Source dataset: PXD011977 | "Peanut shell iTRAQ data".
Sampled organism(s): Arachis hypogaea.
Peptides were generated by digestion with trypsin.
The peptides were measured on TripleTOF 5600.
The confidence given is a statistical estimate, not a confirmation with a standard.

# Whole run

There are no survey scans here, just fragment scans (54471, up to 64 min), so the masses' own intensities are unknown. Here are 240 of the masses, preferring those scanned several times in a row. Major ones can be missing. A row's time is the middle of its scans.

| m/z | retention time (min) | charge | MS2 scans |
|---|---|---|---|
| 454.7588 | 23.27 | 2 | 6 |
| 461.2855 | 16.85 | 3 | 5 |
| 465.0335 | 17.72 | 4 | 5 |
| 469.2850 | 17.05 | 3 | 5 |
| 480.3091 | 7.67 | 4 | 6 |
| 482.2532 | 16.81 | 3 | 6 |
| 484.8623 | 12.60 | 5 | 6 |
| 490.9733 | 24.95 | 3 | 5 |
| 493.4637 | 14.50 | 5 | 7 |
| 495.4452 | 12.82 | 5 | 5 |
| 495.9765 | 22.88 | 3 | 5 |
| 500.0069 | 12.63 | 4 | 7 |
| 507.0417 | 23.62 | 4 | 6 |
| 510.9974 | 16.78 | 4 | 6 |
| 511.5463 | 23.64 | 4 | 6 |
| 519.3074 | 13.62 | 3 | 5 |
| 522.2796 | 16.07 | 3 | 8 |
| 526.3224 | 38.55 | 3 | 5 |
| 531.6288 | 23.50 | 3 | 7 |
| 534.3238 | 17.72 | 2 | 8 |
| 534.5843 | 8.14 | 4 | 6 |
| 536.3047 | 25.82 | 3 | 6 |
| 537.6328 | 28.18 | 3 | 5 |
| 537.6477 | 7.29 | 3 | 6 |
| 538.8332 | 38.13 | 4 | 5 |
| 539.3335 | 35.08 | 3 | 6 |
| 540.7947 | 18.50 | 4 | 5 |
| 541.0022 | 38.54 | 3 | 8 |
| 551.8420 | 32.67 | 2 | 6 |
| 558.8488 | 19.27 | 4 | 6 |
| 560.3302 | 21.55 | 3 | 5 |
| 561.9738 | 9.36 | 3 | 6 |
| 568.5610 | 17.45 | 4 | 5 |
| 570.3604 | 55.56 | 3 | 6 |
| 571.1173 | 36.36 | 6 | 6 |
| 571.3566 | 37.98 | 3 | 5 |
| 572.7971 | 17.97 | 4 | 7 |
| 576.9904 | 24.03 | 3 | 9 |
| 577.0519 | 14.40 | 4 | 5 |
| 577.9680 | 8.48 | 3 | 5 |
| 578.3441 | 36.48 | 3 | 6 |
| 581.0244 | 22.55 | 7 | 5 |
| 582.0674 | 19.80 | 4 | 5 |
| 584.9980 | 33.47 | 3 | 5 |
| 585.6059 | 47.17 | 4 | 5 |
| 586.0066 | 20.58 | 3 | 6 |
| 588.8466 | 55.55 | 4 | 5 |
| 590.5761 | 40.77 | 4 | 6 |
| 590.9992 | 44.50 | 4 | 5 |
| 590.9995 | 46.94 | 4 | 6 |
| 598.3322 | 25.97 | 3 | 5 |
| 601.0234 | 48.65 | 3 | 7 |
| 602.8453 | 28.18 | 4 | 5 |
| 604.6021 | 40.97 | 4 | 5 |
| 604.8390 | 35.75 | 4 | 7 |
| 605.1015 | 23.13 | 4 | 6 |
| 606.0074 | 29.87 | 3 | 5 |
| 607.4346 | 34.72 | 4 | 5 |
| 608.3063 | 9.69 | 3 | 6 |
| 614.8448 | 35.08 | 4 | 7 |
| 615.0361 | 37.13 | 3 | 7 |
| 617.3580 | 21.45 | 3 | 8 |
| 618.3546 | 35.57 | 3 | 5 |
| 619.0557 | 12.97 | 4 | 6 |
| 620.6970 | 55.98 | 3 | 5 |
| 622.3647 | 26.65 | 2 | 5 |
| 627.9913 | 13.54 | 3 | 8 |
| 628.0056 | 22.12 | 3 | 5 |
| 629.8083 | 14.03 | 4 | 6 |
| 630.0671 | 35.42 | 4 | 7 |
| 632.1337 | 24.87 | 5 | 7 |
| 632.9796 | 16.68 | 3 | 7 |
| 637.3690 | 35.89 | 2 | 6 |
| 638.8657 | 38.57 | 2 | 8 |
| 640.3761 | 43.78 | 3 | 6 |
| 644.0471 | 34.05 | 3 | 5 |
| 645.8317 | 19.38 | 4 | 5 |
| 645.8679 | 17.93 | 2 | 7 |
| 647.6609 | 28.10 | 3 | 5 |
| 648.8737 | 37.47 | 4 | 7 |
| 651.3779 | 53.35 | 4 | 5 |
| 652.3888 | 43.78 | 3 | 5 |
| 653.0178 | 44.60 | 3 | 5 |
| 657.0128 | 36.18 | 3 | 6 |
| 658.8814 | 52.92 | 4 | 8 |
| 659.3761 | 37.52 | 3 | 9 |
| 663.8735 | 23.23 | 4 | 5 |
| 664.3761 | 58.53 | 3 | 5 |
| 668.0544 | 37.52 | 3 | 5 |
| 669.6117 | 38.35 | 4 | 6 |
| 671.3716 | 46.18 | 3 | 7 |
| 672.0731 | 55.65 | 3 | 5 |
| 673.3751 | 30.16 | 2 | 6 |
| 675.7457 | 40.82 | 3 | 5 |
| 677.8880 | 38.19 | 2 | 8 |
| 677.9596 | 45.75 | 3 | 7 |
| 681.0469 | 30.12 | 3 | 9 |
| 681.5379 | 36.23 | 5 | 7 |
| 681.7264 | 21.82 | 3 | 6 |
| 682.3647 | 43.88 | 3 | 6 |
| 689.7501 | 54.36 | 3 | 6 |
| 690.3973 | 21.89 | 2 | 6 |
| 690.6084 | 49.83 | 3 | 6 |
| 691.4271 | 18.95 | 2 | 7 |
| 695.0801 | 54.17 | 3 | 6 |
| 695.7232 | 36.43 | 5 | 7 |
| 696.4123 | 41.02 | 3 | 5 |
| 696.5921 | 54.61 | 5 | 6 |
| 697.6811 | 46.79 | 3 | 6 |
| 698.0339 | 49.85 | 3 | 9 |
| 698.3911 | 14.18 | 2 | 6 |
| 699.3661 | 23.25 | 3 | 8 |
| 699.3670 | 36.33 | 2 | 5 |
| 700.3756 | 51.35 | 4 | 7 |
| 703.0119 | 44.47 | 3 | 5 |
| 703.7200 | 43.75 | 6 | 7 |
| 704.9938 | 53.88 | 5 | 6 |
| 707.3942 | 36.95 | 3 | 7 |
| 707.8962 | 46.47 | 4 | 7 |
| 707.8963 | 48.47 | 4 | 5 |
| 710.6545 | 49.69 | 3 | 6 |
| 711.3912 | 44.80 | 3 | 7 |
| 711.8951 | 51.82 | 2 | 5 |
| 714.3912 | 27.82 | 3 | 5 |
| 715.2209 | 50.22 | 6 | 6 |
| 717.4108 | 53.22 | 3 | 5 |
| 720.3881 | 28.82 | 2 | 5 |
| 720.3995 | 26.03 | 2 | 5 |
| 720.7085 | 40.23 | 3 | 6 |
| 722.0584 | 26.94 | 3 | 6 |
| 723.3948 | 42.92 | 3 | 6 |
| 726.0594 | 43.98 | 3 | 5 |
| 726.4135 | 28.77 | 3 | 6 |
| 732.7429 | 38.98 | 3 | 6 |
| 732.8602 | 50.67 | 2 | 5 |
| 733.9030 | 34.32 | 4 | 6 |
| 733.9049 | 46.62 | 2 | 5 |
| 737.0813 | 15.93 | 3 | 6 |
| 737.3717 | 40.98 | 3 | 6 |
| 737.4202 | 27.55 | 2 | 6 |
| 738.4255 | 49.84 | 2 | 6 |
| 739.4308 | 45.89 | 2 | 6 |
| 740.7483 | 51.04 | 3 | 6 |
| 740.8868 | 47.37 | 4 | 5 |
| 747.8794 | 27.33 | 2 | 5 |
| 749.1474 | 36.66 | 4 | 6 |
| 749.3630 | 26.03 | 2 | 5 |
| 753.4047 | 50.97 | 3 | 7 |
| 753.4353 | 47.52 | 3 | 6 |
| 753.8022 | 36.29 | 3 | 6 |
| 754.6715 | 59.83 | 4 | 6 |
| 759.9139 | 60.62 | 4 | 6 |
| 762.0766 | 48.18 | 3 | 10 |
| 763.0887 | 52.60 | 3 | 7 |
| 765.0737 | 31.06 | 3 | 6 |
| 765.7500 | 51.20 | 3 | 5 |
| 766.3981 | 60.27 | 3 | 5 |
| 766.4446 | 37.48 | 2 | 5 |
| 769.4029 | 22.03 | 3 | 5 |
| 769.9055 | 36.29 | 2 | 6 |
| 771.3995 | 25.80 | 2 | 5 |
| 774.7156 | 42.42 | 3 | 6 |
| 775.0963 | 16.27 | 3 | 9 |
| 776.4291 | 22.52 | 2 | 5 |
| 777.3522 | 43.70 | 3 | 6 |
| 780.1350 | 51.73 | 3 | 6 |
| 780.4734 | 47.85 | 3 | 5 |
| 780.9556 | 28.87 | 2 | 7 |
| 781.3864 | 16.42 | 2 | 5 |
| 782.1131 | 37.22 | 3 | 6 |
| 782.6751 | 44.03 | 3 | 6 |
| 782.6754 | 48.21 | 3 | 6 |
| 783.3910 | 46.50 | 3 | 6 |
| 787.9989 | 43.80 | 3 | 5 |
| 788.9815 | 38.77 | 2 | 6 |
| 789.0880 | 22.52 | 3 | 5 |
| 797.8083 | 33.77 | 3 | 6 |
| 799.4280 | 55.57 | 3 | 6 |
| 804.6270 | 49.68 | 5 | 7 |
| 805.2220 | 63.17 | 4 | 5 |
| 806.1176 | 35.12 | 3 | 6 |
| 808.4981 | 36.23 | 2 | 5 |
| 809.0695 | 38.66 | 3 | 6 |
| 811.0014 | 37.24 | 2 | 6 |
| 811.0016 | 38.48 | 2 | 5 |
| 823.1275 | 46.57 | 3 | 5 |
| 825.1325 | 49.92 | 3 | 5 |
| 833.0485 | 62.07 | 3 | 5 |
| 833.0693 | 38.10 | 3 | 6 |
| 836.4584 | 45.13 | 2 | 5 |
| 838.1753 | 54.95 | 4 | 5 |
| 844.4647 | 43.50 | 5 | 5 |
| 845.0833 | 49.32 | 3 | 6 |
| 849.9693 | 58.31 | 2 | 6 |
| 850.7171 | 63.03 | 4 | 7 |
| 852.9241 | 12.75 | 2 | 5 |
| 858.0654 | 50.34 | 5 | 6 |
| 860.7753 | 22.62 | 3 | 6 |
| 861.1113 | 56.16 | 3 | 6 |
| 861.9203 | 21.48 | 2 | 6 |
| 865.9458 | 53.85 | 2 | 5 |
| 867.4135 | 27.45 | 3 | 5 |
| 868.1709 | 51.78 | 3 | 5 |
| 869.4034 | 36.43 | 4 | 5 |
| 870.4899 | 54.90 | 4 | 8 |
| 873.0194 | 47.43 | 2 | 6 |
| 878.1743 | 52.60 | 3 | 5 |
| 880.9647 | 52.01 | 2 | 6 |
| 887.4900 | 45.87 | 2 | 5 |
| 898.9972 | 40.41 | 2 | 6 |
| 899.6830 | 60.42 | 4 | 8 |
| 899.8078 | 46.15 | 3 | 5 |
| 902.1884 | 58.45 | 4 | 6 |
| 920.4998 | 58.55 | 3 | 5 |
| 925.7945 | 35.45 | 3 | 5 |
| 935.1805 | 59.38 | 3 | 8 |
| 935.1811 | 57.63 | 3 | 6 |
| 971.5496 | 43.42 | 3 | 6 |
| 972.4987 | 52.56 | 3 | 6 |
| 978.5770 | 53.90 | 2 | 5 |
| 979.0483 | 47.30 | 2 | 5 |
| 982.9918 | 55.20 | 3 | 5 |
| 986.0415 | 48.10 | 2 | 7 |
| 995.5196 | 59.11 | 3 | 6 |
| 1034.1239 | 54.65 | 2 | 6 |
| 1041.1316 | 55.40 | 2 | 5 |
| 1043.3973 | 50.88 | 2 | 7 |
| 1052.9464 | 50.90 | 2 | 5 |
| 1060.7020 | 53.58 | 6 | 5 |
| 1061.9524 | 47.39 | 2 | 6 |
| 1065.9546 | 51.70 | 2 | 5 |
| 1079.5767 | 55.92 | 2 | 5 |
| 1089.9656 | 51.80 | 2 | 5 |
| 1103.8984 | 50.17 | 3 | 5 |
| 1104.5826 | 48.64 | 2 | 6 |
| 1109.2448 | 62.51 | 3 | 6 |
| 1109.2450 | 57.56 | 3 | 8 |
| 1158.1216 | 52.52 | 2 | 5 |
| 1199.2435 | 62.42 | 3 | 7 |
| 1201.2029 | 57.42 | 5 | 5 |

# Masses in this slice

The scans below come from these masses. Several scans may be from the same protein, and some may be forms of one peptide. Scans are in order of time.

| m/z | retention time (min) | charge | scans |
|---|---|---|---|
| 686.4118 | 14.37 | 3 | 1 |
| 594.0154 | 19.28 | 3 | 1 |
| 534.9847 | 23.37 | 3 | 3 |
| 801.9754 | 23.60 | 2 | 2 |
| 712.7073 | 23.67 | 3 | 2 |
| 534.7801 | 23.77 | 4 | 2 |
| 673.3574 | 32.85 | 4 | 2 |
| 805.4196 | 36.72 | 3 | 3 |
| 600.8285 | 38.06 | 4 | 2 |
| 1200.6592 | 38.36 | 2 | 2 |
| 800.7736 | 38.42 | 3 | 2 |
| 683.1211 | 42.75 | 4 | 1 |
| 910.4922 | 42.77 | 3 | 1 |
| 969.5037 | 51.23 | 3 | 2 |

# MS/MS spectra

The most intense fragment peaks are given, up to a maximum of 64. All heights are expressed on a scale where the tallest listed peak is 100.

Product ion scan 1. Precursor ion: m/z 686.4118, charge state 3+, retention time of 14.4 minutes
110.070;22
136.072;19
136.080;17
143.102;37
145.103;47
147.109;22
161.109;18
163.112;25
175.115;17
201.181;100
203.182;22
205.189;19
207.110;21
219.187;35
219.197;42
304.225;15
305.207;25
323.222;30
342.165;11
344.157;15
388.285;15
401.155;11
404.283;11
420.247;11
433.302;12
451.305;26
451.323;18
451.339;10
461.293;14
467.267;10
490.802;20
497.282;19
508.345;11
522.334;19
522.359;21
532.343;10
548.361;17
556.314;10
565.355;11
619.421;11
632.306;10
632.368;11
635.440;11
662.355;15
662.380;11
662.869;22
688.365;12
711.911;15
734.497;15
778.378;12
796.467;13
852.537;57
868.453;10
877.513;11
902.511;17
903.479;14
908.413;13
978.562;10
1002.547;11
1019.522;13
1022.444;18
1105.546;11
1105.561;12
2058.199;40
Likeliest peptide: [+304.2054]-K[+304.2054]DQVEDVIAK[+304.2054]
Match confidence: 90%
Close rivals: none
From: Nitrogen regulatory protein P-II (Ahy_B06g080742, A0A444YIU5)
Ion assignments: 451.323 -> y1; 522.359 -> y2; 635.440 -> y3; 734.497 -> y4; 978.562 -> y6; 852.537 -> b2; 490.802 -> b3(2+); 662.380 -> b6(2+); 711.911 -> b7(2+)

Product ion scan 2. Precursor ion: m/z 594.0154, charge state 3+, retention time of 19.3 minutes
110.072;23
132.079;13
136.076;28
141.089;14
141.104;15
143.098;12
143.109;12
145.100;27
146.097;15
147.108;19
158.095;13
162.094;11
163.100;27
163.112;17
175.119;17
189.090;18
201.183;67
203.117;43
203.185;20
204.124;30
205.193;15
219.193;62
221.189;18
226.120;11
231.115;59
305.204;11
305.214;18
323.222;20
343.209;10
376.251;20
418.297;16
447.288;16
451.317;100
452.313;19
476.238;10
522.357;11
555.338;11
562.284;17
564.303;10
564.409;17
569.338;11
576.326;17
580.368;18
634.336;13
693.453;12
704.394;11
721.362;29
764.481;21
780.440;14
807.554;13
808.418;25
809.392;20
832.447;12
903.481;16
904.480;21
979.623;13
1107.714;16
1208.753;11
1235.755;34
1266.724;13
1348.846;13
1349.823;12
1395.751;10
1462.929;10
Likeliest peptide: [+304.2054]-AAEQQAIAELK[+304.2054]
Match confidence: 99%
Close rivals: none
From: GCK domain-containing protein (Ahy_A06g027116, A0A445CMN7)
Ion assignments: 451.317 -> y1; 564.409 -> y2; 693.453 -> y3; 764.481 -> y4; 376.251 -> b1; 447.288 -> b2; 576.326 -> b3; 704.394 -> b4; 832.447 -> b5; 903.481 -> b6; 305.214 -> intact tag

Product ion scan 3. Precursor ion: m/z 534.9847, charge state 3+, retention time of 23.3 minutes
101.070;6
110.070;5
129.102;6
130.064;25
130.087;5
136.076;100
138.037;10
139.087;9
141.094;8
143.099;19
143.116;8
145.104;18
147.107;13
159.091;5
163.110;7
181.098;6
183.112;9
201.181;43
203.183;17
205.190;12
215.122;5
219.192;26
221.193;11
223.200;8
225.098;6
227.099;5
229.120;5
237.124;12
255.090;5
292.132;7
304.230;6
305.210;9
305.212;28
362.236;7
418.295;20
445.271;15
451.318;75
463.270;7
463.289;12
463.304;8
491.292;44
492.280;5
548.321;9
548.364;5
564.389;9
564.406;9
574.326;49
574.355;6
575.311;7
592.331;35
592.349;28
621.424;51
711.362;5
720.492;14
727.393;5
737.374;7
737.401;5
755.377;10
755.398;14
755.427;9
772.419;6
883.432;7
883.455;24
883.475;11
Likeliest peptide: [+304.2054]-WTYQVGLK[+304.2054]
Match confidence: 99%
Close rivals: none
From: Beta-galactosidase (Ahy_A08g039298, A0A445BVV8)
Ion assignments: 451.318 -> y1; 564.406 -> y2; 621.424 -> y3; 720.492 -> y4; 491.292 -> b1; 592.331 -> b2; 755.398 -> b3; 883.455 -> b4; 548.321 -> y7-17(2+); 574.326 -> b2-18; 737.401 -> b3-18; 463.304 -> a1; 101.070 -> Q immonium; 136.076 -> Y immonium; 159.091 -> W immonium; 305.212 -> intact tag

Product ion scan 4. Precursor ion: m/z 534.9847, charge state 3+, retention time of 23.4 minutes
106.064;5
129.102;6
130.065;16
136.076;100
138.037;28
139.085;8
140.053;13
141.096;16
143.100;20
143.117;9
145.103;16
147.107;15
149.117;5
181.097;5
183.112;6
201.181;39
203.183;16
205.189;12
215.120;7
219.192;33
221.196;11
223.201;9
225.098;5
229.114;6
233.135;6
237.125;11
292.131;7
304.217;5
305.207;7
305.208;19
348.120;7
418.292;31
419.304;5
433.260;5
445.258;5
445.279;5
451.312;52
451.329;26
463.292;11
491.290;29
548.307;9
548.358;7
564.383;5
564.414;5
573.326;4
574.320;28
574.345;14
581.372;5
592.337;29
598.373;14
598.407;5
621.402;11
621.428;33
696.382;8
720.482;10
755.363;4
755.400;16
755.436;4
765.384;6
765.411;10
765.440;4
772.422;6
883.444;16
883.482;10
The same precursor as scan 3 and at about the same time. The peaks in common include that scan's b1, b2, b3, b4, y1, y3 and y4.
Likeliest peptide: [+304.2054]-WTYQVGLK[+304.2054]
Match confidence: 99%
Close rivals: none
From: Beta-galactosidase (Ahy_A08g039298, A0A445BVV8)
Ion assignments: 451.312 -> y1; 621.428 -> y3; 720.482 -> y4; 491.290 -> b1; 592.337 -> b2; 755.400 -> b3; 883.444 -> b4; 574.320 -> b2-18; 463.292 -> a1; 136.076 -> Y immonium

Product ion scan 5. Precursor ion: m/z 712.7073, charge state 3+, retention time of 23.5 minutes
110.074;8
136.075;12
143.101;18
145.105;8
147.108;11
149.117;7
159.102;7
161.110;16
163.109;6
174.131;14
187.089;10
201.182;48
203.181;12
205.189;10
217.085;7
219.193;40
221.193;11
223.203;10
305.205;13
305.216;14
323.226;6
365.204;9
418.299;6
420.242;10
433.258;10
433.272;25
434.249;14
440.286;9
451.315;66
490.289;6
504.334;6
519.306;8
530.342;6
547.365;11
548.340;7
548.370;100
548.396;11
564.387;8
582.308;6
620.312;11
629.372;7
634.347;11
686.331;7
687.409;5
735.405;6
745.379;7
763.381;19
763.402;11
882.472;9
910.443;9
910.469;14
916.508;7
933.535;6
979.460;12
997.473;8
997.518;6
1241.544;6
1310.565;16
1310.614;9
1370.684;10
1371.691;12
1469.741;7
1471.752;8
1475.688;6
Likeliest peptide: [+304.2054]-QGGSEFSEDSFIPK[+304.2054]
Match confidence: 99%
Close rivals: none
From: Nitrogen regulatory protein P-II (Ahy_B06g080742, A0A444YIU5)
Ion assignments: 451.315 -> y1; 548.370 -> y2; 433.272 -> b1; 490.289 -> b2; 634.347 -> b4; 763.381 -> b5; 910.469 -> b6; 997.473 -> b7; 1241.544 -> b9; 1475.688 -> b11; 745.379 -> b5-18; 979.460 -> b7-18; 1310.565 -> b10-18

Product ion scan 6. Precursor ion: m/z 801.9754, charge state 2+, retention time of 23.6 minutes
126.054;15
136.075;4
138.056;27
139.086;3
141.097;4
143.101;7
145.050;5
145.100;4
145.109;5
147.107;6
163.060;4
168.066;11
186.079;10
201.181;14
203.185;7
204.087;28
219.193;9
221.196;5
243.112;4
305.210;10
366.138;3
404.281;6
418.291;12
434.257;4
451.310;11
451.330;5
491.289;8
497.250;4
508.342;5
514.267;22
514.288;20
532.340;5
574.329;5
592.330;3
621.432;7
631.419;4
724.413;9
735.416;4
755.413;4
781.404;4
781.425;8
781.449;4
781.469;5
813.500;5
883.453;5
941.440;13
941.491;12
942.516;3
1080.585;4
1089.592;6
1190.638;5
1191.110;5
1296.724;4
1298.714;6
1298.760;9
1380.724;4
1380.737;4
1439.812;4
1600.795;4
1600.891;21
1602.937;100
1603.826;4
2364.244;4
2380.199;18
Same neutral mass as scan 3, at another charge and at about the same time. Recurring here: scan 3's b1, b2, b3, b4, y1 and y3.
Likeliest peptide: [+304.2054]-WTYQVGLK[+304.2054]
Match confidence: 90%
Close rivals: none
From: Beta-galactosidase (Ahy_A08g039298, A0A445BVV8)
Ion assignments: 451.310 -> y1; 621.432 -> y3; 491.289 -> b1; 592.330 -> b2; 755.413 -> b3; 883.453 -> b4; 574.329 -> b2-18; 1602.937 -> prec; 136.075 -> Y immonium; 305.210 -> intact tag

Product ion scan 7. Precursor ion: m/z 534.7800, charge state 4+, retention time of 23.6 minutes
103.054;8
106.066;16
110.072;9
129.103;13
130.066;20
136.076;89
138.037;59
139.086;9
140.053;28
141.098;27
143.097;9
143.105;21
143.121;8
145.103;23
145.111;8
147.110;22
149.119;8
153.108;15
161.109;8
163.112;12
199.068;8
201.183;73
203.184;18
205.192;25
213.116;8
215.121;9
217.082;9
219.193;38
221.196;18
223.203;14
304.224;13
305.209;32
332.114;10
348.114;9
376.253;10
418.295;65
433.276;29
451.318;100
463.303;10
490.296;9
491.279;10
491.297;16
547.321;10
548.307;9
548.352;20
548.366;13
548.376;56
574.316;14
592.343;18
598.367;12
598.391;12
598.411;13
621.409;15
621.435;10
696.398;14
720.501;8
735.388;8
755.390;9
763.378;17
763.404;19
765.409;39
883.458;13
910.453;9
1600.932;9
The same neutral mass as scan 5, at another charge and at about the same time. Shared peaks include that scan's b1, b2, b5, b6, y1 and y2.
Likeliest peptide: [+304.2054]-QGGSEFSEDSFIPK[+304.2054]
Match confidence: 99%
Close rivals: none
From: Nitrogen regulatory protein P-II (Ahy_B06g080742, A0A444YIU5)
Ion assignments: 451.318 -> y1; 548.376 -> y2; 433.276 -> b1; 490.296 -> b2; 547.321 -> b3; 763.378 -> b5; 910.453 -> b6

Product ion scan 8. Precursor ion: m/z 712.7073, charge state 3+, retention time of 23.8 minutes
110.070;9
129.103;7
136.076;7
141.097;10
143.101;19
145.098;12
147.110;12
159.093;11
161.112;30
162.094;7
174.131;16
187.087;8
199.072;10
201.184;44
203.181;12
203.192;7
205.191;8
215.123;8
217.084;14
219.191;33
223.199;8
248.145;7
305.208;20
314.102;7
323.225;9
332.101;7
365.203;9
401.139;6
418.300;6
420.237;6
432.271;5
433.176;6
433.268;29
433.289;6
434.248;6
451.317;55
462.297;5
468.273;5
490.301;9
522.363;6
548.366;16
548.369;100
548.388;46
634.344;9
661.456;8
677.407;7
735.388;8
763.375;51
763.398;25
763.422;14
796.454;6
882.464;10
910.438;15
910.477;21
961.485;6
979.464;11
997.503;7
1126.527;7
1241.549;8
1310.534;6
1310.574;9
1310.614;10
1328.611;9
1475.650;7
The same precursor as scan 5 and at about the same time. Recurring here: that scan's b1, b2, b4, b5, b9, y1 and y2.
Likeliest peptide: [+304.2054]-QGGSEFSEDSFIPK[+304.2054]
Match confidence: 99%
Close rivals: none
From: Nitrogen regulatory protein P-II (Ahy_B06g080742, A0A444YIU5)
Ion assignments: 451.317 -> y1; 548.369 -> y2; 661.456 -> y3; 433.268 -> b1; 490.301 -> b2; 634.344 -> b4; 763.398 -> b5; 997.503 -> b7; 1126.527 -> b8; 1241.549 -> b9; 1328.611 -> b10; 1475.650 -> b11; 979.464 -> b7-18; 1310.574 -> b10-18; 462.297 -> a2; 735.388 -> a5

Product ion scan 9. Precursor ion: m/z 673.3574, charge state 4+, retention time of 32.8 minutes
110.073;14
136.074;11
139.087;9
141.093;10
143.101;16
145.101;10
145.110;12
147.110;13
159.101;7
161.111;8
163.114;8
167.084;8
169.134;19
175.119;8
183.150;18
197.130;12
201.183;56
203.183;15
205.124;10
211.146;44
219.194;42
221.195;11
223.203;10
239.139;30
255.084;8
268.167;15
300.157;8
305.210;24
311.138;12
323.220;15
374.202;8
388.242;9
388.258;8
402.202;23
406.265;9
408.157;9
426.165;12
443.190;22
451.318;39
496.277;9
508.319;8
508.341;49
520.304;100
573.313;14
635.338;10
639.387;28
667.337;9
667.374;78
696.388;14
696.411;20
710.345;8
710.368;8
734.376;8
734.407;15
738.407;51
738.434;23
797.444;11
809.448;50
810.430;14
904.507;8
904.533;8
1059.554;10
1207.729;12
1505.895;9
Likeliest peptide: [+304.2054]-TNFAAPSGSNPVAIDFTGMGK[+304.2054]
Match confidence: 99%
Close rivals: none
From: a variant or close relative of Beta-galactosidase (Ahy_A08g039298, A0A445BVV8)
Ion assignments: 451.318 -> y1; 508.341 -> y2; 639.387 -> y3; 696.411 -> y4; 797.444 -> y5; 1059.554 -> y7; 406.265 -> b1; 520.304 -> b2; 667.374 -> b3; 738.407 -> b4; 809.448 -> b5; 268.167 -> internal PVA; 300.157 -> internal AID; 443.190 -> internal PSGSN; 496.277 -> internal PVAID

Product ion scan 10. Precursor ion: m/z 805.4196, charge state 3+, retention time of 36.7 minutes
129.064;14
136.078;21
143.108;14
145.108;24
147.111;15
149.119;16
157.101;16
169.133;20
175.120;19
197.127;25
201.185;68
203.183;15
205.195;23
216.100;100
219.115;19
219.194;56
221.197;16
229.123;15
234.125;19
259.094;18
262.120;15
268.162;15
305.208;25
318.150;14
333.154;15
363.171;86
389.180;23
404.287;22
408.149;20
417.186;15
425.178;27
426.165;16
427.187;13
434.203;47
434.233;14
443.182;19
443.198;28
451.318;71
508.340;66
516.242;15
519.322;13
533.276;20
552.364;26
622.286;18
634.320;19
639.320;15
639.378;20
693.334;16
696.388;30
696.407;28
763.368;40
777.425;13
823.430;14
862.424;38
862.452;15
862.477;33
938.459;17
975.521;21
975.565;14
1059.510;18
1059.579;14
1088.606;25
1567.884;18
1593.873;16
Likeliest peptide: TNFAVPSGSNPVAIDFTGMGK[+304.2054]
Match confidence: 90%
Close rivals: none
From: Beta-galactosidase (Ahy_A08g039298, A0A445BVV8)
Ion assignments: 451.318 -> y1; 508.340 -> y2; 639.378 -> y3; 696.407 -> y4; 777.425 -> y12(2+); 216.100 -> b2; 363.171 -> b3; 434.203 -> b4; 533.276 -> b5; 417.186 -> b4-17; 516.242 -> b5-17

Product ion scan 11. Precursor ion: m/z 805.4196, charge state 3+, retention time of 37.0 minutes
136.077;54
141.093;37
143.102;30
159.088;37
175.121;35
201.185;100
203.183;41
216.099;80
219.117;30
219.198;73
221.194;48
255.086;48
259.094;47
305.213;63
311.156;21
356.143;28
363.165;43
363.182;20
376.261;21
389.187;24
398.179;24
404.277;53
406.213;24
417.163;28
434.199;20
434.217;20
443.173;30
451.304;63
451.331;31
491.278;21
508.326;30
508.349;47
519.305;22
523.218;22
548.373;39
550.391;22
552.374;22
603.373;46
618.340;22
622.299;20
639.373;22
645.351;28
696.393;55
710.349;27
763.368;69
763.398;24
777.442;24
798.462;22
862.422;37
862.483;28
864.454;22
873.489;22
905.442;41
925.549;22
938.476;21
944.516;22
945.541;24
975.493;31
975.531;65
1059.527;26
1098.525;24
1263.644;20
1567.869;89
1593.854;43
The same precursor as scan 10 and at about the same time. Recurring here: that scan's b2, b3, b4, y2, y3 and y4.
Likeliest peptide: TNFAVPSGSNPVAIDFTGMGK[+304.2054]
Match confidence: 90%
Close rivals: none
From: Beta-galactosidase (Ahy_A08g039298, A0A445BVV8)
Ion assignments: 508.349 -> y2; 639.373 -> y3; 696.393 -> y4; 944.516 -> y6; 1059.527 -> y7; 216.099 -> b2; 363.165 -> b3; 434.199 -> b4; 305.213 -> intact tag

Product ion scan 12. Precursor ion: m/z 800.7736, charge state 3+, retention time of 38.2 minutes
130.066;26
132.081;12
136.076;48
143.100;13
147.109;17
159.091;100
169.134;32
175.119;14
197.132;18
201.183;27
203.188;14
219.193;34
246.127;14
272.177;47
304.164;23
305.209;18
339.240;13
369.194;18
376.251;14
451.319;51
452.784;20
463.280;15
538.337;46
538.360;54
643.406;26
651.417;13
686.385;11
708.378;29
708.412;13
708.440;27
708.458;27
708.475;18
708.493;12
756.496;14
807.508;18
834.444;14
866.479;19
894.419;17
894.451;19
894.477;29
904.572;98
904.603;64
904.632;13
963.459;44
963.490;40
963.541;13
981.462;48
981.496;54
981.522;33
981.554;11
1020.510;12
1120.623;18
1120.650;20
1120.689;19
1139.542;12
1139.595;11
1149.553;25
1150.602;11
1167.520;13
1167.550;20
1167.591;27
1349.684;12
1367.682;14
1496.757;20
Likeliest peptide: [+304.2054]-ASTSGWSWISEPVGISK[+304.2054]
Match confidence: 99%
Close rivals: none
From: Beta-galactosidase (Ahy_A08g039298, A0A445BVV8)
Ion assignments: 451.319 -> y1; 538.360 -> y2; 708.458 -> y4; 807.508 -> y5; 904.572 -> y6; 452.784 -> y6(2+); 1120.650 -> y8; 376.251 -> b1; 463.280 -> b2; 708.378 -> b5; 894.451 -> b6; 981.496 -> b7; 1167.591 -> b8; 1367.682 -> b10; 1496.757 -> b11; 866.479 -> y13-18(2+); 963.490 -> b7-18; 1149.553 -> b8-18; 1349.684 -> b10-18; 159.091 -> W immonium

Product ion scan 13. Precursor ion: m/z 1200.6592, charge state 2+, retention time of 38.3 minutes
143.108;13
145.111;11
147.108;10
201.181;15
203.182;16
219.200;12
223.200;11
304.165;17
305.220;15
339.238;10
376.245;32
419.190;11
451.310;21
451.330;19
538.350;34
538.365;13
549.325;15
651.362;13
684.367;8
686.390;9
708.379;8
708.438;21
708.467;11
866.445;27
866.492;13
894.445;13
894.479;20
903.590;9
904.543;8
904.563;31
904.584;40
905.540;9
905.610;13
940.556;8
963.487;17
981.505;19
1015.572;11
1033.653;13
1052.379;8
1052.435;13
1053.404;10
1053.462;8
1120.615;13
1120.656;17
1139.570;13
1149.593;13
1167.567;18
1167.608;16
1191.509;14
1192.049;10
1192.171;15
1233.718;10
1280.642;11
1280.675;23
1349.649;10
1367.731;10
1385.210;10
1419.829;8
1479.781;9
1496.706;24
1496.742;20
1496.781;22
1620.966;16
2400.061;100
Same neutral mass as scan 12, in a different charge state and at about the same time. Recurring here: scan 12's b7, b8, b11, y1, y2, y4, y6 and y8.
Likeliest peptide: [+304.2054]-ASTSGWSWISEPVGISK[+304.2054]
Match confidence: 99%
Close rivals: none
From: Beta-galactosidase (Ahy_A08g039298, A0A445BVV8)
Ion assignments: 451.310 -> y1; 538.350 -> y2; 708.467 -> y4; 904.584 -> y6; 1120.656 -> y8; 1233.718 -> y9; 1419.829 -> y10; 376.245 -> b1; 651.362 -> b4; 708.379 -> b5; 894.479 -> b6; 981.505 -> b7; 1167.567 -> b8; 1280.642 -> b9; 1496.742 -> b11; 963.487 -> b7-18

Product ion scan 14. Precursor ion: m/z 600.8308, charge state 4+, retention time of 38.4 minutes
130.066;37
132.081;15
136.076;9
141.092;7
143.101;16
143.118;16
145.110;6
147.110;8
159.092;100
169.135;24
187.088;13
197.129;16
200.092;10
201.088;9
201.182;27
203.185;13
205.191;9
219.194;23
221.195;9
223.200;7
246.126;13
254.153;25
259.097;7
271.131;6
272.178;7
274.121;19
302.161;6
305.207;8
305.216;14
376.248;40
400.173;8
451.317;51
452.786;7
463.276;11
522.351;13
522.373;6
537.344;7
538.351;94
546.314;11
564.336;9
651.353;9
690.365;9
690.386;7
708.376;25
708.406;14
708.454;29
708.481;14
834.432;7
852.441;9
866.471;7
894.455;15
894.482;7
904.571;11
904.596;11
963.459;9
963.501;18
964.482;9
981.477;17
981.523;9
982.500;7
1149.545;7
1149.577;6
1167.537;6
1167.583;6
The same neutral mass as scan 12, at another charge and at about the same time. Shared peaks include scan 12's b6, b7, b8, y1, y2, y4, y6 and y6(2+).
Likeliest peptide: [+304.2054]-ASTSGWSWISEPVGISK[+304.2054]
Match confidence: 99%
Close rivals: none
From: Beta-galactosidase (Ahy_A08g039298, A0A445BVV8)
Ion assignments: 451.317 -> y1; 538.351 -> y2; 708.454 -> y4; 904.571 -> y6; 452.786 -> y6(2+); 376.248 -> b1; 463.276 -> b2; 564.336 -> b3; 651.353 -> b4; 708.376 -> b5; 894.455 -> b6; 981.477 -> b7; 1167.583 -> b8; 866.471 -> y13-18(2+); 546.314 -> b3-18; 690.365 -> b5-18; 963.501 -> b7-18; 1149.577 -> b8-18; 197.129 -> internal PV; 159.092 -> W immonium

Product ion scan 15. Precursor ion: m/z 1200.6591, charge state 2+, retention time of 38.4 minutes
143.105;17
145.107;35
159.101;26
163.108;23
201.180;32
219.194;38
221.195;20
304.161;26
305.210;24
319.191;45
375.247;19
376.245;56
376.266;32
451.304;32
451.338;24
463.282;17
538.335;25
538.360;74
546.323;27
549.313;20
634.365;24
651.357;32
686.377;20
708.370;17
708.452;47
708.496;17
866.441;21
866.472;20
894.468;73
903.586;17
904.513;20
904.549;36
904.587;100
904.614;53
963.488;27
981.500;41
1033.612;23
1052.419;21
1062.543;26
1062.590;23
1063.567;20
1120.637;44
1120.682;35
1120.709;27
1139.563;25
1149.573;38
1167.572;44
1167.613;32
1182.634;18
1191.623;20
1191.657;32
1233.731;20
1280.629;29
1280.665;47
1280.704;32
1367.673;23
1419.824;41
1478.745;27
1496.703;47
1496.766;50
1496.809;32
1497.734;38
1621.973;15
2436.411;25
Same precursor as scan 13 and at about the same time. The peaks in common include that scan's b8, b9, y2, y4, y6, y8, y9 and y10.
Likeliest peptide: [+304.2054]-ASTSGWSWISEPVGISK[+304.2054]
Match confidence: 99%
Close rivals: none
From: Beta-galactosidase (Ahy_A08g039298, A0A445BVV8)
Ion assignments: 538.360 -> y2; 708.452 -> y4; 904.587 -> y6; 1033.612 -> y7; 1120.637 -> y8; 1233.731 -> y9; 1419.824 -> y10; 376.245 -> b1; 463.282 -> b2; 651.357 -> b4; 708.370 -> b5; 894.468 -> b6; 981.500 -> b7; 1167.572 -> b8; 1280.665 -> b9; 1367.673 -> b10; 1496.703 -> b11; 866.472 -> y13-18(2+); 546.323 -> b3-18; 963.488 -> b7-18; 1149.573 -> b8-18; 1478.745 -> b11-18; 1191.657 -> prec-18(2+); 305.210 -> intact tag

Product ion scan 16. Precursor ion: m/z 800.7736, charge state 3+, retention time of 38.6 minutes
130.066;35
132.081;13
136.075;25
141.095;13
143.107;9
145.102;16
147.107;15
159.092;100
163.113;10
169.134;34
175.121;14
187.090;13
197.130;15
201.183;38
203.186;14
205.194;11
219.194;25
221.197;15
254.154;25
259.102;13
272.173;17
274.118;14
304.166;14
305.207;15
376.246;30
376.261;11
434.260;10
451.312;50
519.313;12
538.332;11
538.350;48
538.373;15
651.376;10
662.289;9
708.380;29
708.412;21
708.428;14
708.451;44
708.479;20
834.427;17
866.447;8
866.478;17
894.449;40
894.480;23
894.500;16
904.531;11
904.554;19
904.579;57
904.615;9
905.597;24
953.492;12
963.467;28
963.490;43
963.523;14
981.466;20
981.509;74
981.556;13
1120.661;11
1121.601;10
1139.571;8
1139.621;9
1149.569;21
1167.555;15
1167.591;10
Same precursor as scan 12 and at about the same time. Recurring here: scan 12's b6, b7, b8, y1, y2, y4, y6 and y8.
Likeliest peptide: [+304.2054]-ASTSGWSWISEPVGISK[+304.2054]
Match confidence: 99%
Close rivals: none
From: Beta-galactosidase (Ahy_A08g039298, A0A445BVV8)
Ion assignments: 451.312 -> y1; 538.350 -> y2; 708.451 -> y4; 904.579 -> y6; 1120.661 -> y8; 376.246 -> b1; 708.380 -> b5; 894.449 -> b6; 981.509 -> b7; 1167.591 -> b8; 866.478 -> y13-18(2+); 963.490 -> b7-18; 1149.569 -> b8-18; 953.492 -> a7; 1139.571 -> a8; 274.118 -> internal WS; 159.092 -> W immonium

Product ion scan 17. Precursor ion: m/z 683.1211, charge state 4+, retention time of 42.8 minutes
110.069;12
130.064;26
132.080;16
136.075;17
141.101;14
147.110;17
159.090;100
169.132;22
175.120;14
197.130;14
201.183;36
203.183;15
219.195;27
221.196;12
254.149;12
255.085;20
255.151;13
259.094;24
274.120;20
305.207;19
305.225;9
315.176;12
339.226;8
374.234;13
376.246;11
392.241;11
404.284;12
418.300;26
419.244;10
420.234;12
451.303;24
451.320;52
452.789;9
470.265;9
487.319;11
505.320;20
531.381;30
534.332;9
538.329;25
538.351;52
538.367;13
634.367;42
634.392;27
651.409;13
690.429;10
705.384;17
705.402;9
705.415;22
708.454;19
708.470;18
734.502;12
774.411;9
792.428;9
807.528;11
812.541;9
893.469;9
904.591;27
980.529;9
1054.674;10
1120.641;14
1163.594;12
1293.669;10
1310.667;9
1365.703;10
Relative to scan 13, the neutral mass is about 329.15 Da heavier. Shared peaks include scan 13's y1, y2, y4, y6 and y8. Shifted by that mass: scan 13's b1 to 705.402 (b4 here), b4 to 980.529 (b7 here), b7 to 1310.667 (b10 here).
Likeliest peptide: [+304.2054]-SLEASTSGWSWISEPVGISK[+304.2054]
Match confidence: 99%
Close rivals: none
From: Beta-galactosidase (Ahy_A08g039298, A0A445BVV8)
Ion assignments: 451.320 -> y1; 538.351 -> y2; 708.454 -> y4; 807.528 -> y5; 904.591 -> y6; 452.789 -> y6(2+); 1120.641 -> y8; 392.241 -> b1; 505.320 -> b2; 634.367 -> b3; 705.402 -> b4; 792.428 -> b5; 980.529 -> b7; 1310.667 -> b10; 487.319 -> b2-18; 254.149 -> internal PVG; 159.090 -> W immonium

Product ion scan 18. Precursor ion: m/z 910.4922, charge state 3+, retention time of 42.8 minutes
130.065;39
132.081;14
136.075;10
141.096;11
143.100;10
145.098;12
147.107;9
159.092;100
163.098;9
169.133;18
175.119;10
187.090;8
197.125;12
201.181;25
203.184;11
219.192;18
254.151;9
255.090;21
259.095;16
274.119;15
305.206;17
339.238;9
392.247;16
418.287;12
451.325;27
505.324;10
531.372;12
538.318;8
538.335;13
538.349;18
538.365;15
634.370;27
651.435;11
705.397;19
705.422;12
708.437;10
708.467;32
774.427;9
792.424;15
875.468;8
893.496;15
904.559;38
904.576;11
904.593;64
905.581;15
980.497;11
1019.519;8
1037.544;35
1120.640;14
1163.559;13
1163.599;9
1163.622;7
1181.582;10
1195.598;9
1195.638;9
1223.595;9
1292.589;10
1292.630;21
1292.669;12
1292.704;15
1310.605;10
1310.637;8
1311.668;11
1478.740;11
Same neutral mass as scan 17, at another charge and at about the same time. The peaks in common include scan 17's b2, b3, b4, y1, y2, y4, y6 and y8.
Likeliest peptide: [+304.2054]-SLEASTSGWSWISEPVGISK[+304.2054]
Match confidence: 99%
Close rivals: none
From: Beta-galactosidase (Ahy_A08g039298, A0A445BVV8)
Ion assignments: 451.325 -> y1; 538.349 -> y2; 651.435 -> y3; 708.467 -> y4; 904.576 -> y6; 1120.640 -> y8; 875.468 -> y13(2+); 392.247 -> b1; 505.324 -> b2; 634.370 -> b3; 705.397 -> b4; 893.496 -> b6; 1037.544 -> b8; 1310.637 -> b10; 774.427 -> b5-18; 1019.519 -> b8-18; 1292.630 -> b10-18; 1478.740 -> b11-18; 254.151 -> internal PVG; 159.092 -> W immonium

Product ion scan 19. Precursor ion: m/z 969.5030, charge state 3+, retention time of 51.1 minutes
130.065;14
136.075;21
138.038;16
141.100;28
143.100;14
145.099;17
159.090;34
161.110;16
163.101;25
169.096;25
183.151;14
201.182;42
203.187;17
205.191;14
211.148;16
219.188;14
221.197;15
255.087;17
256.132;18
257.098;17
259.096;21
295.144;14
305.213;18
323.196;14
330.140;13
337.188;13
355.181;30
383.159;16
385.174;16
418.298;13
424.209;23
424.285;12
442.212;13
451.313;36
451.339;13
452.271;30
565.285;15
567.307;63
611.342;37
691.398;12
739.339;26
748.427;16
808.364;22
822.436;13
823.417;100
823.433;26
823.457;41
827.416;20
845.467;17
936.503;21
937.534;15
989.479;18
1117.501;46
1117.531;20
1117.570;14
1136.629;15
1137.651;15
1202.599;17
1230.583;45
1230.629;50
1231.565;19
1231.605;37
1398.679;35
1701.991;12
Likeliest peptide: [+304.2054]-FN[+0.9840]GN[+0.9840]SYQLPAWSVSILPDC[+57.0215]K[+304.2054]
Match confidence: 90%
Close rivals: none
From: Beta-galactosidase (Ahy_A08g039298, A0A445BVV8)
Ion assignments: 451.313 -> y1; 611.342 -> y2; 823.433 -> y4; 936.503 -> y5; 1136.629 -> y7; 452.271 -> b1; 567.307 -> b2; 739.339 -> b4; 1117.501 -> b7; 1230.583 -> b8; 1398.679 -> b10; 355.181 -> y3-17(2+); 808.364 -> b5-18; 424.285 -> a1; 136.075 -> Y immonium; 159.090 -> W immonium; 305.213 -> intact tag

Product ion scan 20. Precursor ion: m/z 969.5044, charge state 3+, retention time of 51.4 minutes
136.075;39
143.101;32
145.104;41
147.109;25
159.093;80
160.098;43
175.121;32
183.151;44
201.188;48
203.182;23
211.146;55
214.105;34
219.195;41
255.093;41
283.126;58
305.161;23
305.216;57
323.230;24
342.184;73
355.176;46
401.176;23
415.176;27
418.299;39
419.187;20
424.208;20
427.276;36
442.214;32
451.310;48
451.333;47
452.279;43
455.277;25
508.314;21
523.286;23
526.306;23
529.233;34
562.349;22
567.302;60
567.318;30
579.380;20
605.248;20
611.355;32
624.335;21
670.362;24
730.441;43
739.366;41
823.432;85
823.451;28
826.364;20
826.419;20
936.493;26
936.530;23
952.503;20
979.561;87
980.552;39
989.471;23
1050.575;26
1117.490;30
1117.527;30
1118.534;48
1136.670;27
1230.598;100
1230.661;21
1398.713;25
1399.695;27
Same precursor as scan 19 and at about the same time. The peaks in common include scan 19's b1, b2, b8, y1, y2 and y4.
Likeliest peptide: [+304.2054]-FN[+0.9840]GN[+0.9840]SYQLPAWSVSILPDC[+57.0215]K[+304.2054]
Match confidence: 98%
Close rivals: none
From: Beta-galactosidase (Ahy_A08g039298, A0A445BVV8)
Ion assignments: 451.310 -> y1; 611.355 -> y2; 823.432 -> y4; 936.530 -> y5; 452.279 -> b1; 567.302 -> b2; 624.335 -> b3; 739.366 -> b4; 989.471 -> b6; 1117.527 -> b7; 1230.598 -> b8; 1398.713 -> b10; 355.176 -> y3-17(2+); 442.214 -> internal PAWS; 136.075 -> Y immonium; 159.093 -> W immonium; 305.216 -> intact tag

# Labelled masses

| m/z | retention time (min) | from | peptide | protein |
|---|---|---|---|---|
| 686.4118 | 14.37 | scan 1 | [+304.2054]-K[+304.2054]DQVEDVIAK[+304.2054] | Nitrogen regulatory protein P-II (A0A444YIU5) |
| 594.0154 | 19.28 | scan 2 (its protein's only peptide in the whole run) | [+304.2054]-AAEQQAIAELK[+304.2054] | GCK domain-containing protein (A0A445CMN7) (rests on one peptide) |
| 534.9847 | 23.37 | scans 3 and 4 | [+304.2054]-WTYQVGLK[+304.2054] | Beta-galactosidase (A0A445BVV8) |
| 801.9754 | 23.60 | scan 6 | [+304.2054]-WTYQVGLK[+304.2054] | Beta-galactosidase (A0A445BVV8) |
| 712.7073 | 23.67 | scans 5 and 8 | [+304.2054]-QGGSEFSEDSFIPK[+304.2054] | Nitrogen regulatory protein P-II (A0A444YIU5) |
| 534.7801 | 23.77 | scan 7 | [+304.2054]-QGGSEFSEDSFIPK[+304.2054] | Nitrogen regulatory protein P-II (A0A444YIU5) |
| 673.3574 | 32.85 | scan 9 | [+304.2054]-TNFAAPSGSNPVAIDFTGMGK[+304.2054] | a variant or close relative of Beta-galactosidase (A0A445BVV8) |
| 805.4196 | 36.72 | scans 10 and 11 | TNFAVPSGSNPVAIDFTGMGK[+304.2054] | Beta-galactosidase (A0A445BVV8) |
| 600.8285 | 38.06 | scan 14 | [+304.2054]-ASTSGWSWISEPVGISK[+304.2054] | Beta-galactosidase (A0A445BVV8) |
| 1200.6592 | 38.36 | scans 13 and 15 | [+304.2054]-ASTSGWSWISEPVGISK[+304.2054] | Beta-galactosidase (A0A445BVV8) |
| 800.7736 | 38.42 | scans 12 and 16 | [+304.2054]-ASTSGWSWISEPVGISK[+304.2054] | Beta-galactosidase (A0A445BVV8) |
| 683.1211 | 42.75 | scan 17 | [+304.2054]-SLEASTSGWSWISEPVGISK[+304.2054] | Beta-galactosidase (A0A445BVV8) |
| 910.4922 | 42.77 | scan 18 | [+304.2054]-SLEASTSGWSWISEPVGISK[+304.2054] | Beta-galactosidase (A0A445BVV8) |
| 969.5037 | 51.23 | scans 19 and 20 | [+304.2054]-FN[+0.9840]GN[+0.9840]SYQLPAWSVSILPDC[+57.0215]K[+304.2054] | Beta-galactosidase (A0A445BVV8) |

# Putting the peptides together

- Scans 1, 5, 7 and 8: 2 peptides of Nitrogen regulatory protein P-II (Ahy_B06g080742, A0A444YIU5). These scans cover residues 175-188 and 197-206 of its 255 residues.
- Scans 3, 4, 6, 9, 10, 11, 12, 13, 14, 15, 16, 17, 18, 19 and 20: 6 peptides of Beta-galactosidase (Ahy_A08g039298, A0A445BVV8) or of its close relatives.